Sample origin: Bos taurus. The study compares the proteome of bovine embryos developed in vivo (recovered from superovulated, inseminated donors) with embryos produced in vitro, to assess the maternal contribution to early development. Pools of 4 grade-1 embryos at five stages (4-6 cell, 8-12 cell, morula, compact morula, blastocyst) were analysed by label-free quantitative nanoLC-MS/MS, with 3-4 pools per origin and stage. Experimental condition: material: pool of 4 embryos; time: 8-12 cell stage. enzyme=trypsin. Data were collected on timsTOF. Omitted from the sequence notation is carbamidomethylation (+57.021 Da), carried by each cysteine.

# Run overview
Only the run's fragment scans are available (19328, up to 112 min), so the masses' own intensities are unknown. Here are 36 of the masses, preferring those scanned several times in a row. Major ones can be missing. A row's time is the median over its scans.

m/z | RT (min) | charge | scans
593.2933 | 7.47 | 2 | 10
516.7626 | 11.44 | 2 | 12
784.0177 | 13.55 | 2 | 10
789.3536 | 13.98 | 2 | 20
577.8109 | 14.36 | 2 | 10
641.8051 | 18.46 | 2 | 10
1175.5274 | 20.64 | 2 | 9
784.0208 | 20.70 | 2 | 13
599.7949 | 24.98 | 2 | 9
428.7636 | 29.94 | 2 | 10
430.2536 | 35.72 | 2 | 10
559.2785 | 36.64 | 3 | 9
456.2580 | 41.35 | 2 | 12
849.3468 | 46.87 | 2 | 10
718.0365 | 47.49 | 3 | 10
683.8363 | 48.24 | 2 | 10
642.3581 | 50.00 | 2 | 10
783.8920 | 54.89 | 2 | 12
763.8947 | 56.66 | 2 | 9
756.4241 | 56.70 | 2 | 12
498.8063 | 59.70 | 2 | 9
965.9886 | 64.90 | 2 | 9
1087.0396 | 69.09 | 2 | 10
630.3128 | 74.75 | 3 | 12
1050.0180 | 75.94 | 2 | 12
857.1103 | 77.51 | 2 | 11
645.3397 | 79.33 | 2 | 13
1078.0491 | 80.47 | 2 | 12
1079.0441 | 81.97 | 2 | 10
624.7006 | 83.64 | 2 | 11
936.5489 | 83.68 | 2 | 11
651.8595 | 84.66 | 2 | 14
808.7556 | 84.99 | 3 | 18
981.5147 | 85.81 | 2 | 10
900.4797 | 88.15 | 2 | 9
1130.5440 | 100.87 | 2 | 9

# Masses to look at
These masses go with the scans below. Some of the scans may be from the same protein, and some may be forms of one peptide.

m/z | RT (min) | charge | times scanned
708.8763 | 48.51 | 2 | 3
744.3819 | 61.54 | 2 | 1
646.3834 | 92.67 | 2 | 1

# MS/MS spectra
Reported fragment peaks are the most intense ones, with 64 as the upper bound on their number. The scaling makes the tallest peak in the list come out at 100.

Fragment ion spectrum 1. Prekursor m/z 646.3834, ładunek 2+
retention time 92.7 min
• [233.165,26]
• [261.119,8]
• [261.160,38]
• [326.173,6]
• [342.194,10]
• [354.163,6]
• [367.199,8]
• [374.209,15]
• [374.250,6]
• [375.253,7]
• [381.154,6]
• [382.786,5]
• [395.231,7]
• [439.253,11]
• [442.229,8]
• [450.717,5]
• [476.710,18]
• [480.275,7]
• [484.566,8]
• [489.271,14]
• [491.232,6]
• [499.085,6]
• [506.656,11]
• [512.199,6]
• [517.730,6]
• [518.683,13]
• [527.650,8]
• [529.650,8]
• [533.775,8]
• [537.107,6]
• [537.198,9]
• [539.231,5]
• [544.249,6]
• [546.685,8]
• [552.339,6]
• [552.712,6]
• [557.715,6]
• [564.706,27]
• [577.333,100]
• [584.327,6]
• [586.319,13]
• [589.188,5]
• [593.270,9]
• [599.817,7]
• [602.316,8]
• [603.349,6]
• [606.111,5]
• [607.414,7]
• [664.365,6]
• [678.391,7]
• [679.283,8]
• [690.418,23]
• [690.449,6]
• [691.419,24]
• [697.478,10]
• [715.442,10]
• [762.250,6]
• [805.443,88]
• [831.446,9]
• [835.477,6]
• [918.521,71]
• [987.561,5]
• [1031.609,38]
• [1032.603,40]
Ions assigned:
577.333,y5
805.443,y7
918.521,y8
261.160,b2
1031.609,y9
233.165,a2
690.418,y6
374.209,PLY internal
489.271,FLID internal
439.253,IDLP internal
715.442,b6
367.199,y3
480.275,y4
374.250,b3
326.173,DLP internal
Putative peptide: LFLIDLPLYGK
Probability correct: 99%
Source protein: Mast/stem cell growth factor receptor Kit (KIT, P43481)

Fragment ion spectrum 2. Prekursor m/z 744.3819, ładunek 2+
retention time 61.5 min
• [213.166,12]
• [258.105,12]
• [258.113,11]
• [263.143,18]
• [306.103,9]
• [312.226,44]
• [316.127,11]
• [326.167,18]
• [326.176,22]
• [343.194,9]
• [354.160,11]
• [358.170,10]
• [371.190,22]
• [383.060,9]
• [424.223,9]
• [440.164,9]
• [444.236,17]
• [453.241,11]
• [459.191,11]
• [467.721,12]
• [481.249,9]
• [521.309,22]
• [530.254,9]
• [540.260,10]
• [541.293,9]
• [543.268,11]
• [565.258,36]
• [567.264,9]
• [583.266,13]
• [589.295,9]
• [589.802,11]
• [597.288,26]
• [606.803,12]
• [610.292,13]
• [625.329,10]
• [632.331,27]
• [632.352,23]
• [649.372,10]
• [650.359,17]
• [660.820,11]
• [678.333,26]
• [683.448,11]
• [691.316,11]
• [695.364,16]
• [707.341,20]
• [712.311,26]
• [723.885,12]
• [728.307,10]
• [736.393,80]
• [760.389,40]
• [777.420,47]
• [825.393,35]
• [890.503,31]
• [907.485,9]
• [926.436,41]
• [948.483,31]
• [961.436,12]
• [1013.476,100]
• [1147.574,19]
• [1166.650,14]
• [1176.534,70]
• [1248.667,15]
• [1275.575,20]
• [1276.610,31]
Ions assigned:
1013.476,y9
1176.534,y10
312.226,b3
926.436,y8
825.393,y7
597.288,y5
712.311,y6
Putative peptide: LVVYSTIDDSTFK
Probability correct: 99%
Source protein: Mast/stem cell growth factor receptor Kit (KIT, P43481)

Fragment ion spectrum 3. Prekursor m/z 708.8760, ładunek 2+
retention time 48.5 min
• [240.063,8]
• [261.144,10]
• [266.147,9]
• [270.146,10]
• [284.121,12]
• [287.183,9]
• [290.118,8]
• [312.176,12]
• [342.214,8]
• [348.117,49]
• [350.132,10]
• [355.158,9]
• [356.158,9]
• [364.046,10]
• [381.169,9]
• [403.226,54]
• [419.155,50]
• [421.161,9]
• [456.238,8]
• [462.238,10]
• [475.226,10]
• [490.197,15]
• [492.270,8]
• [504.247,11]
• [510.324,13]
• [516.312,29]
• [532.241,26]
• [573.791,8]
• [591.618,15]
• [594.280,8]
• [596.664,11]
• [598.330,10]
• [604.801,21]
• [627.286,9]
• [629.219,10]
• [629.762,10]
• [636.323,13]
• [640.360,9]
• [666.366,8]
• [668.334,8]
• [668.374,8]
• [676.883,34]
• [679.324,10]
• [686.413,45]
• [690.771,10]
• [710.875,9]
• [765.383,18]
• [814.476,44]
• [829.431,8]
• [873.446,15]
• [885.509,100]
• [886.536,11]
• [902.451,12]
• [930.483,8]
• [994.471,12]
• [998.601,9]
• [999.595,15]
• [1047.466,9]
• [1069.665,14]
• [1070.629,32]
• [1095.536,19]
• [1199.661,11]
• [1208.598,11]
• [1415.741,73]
Ions assigned:
885.509,y9
403.226,y4
419.155,b4
348.117,b3
686.413,y7
814.476,y8
516.312,y5
532.241,b5
284.121,b3-CH4SO
504.247,a5
355.158,b4-CH4SO
998.601,y10
Putative peptide: M(+15.99)AEAIAQGLIQAGK
Probability correct: 99%
Source protein: Pyrroline-5-carboxylate reductase 3 (PYCR3, Q58D08)

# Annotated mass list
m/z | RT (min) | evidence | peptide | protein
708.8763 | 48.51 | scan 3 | M(+15.99)AEAIAQGLIQAGK | PYCR3
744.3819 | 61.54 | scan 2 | LVVYSTIDDSTFK | KIT
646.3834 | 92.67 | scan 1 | LFLIDLPLYGK | KIT

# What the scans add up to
- Scans 1 and 2: 2 peptides of Mast/stem cell growth factor receptor Kit (KIT, P43481). These scans cover residues 117-127 and 473-485 of its 977 residues.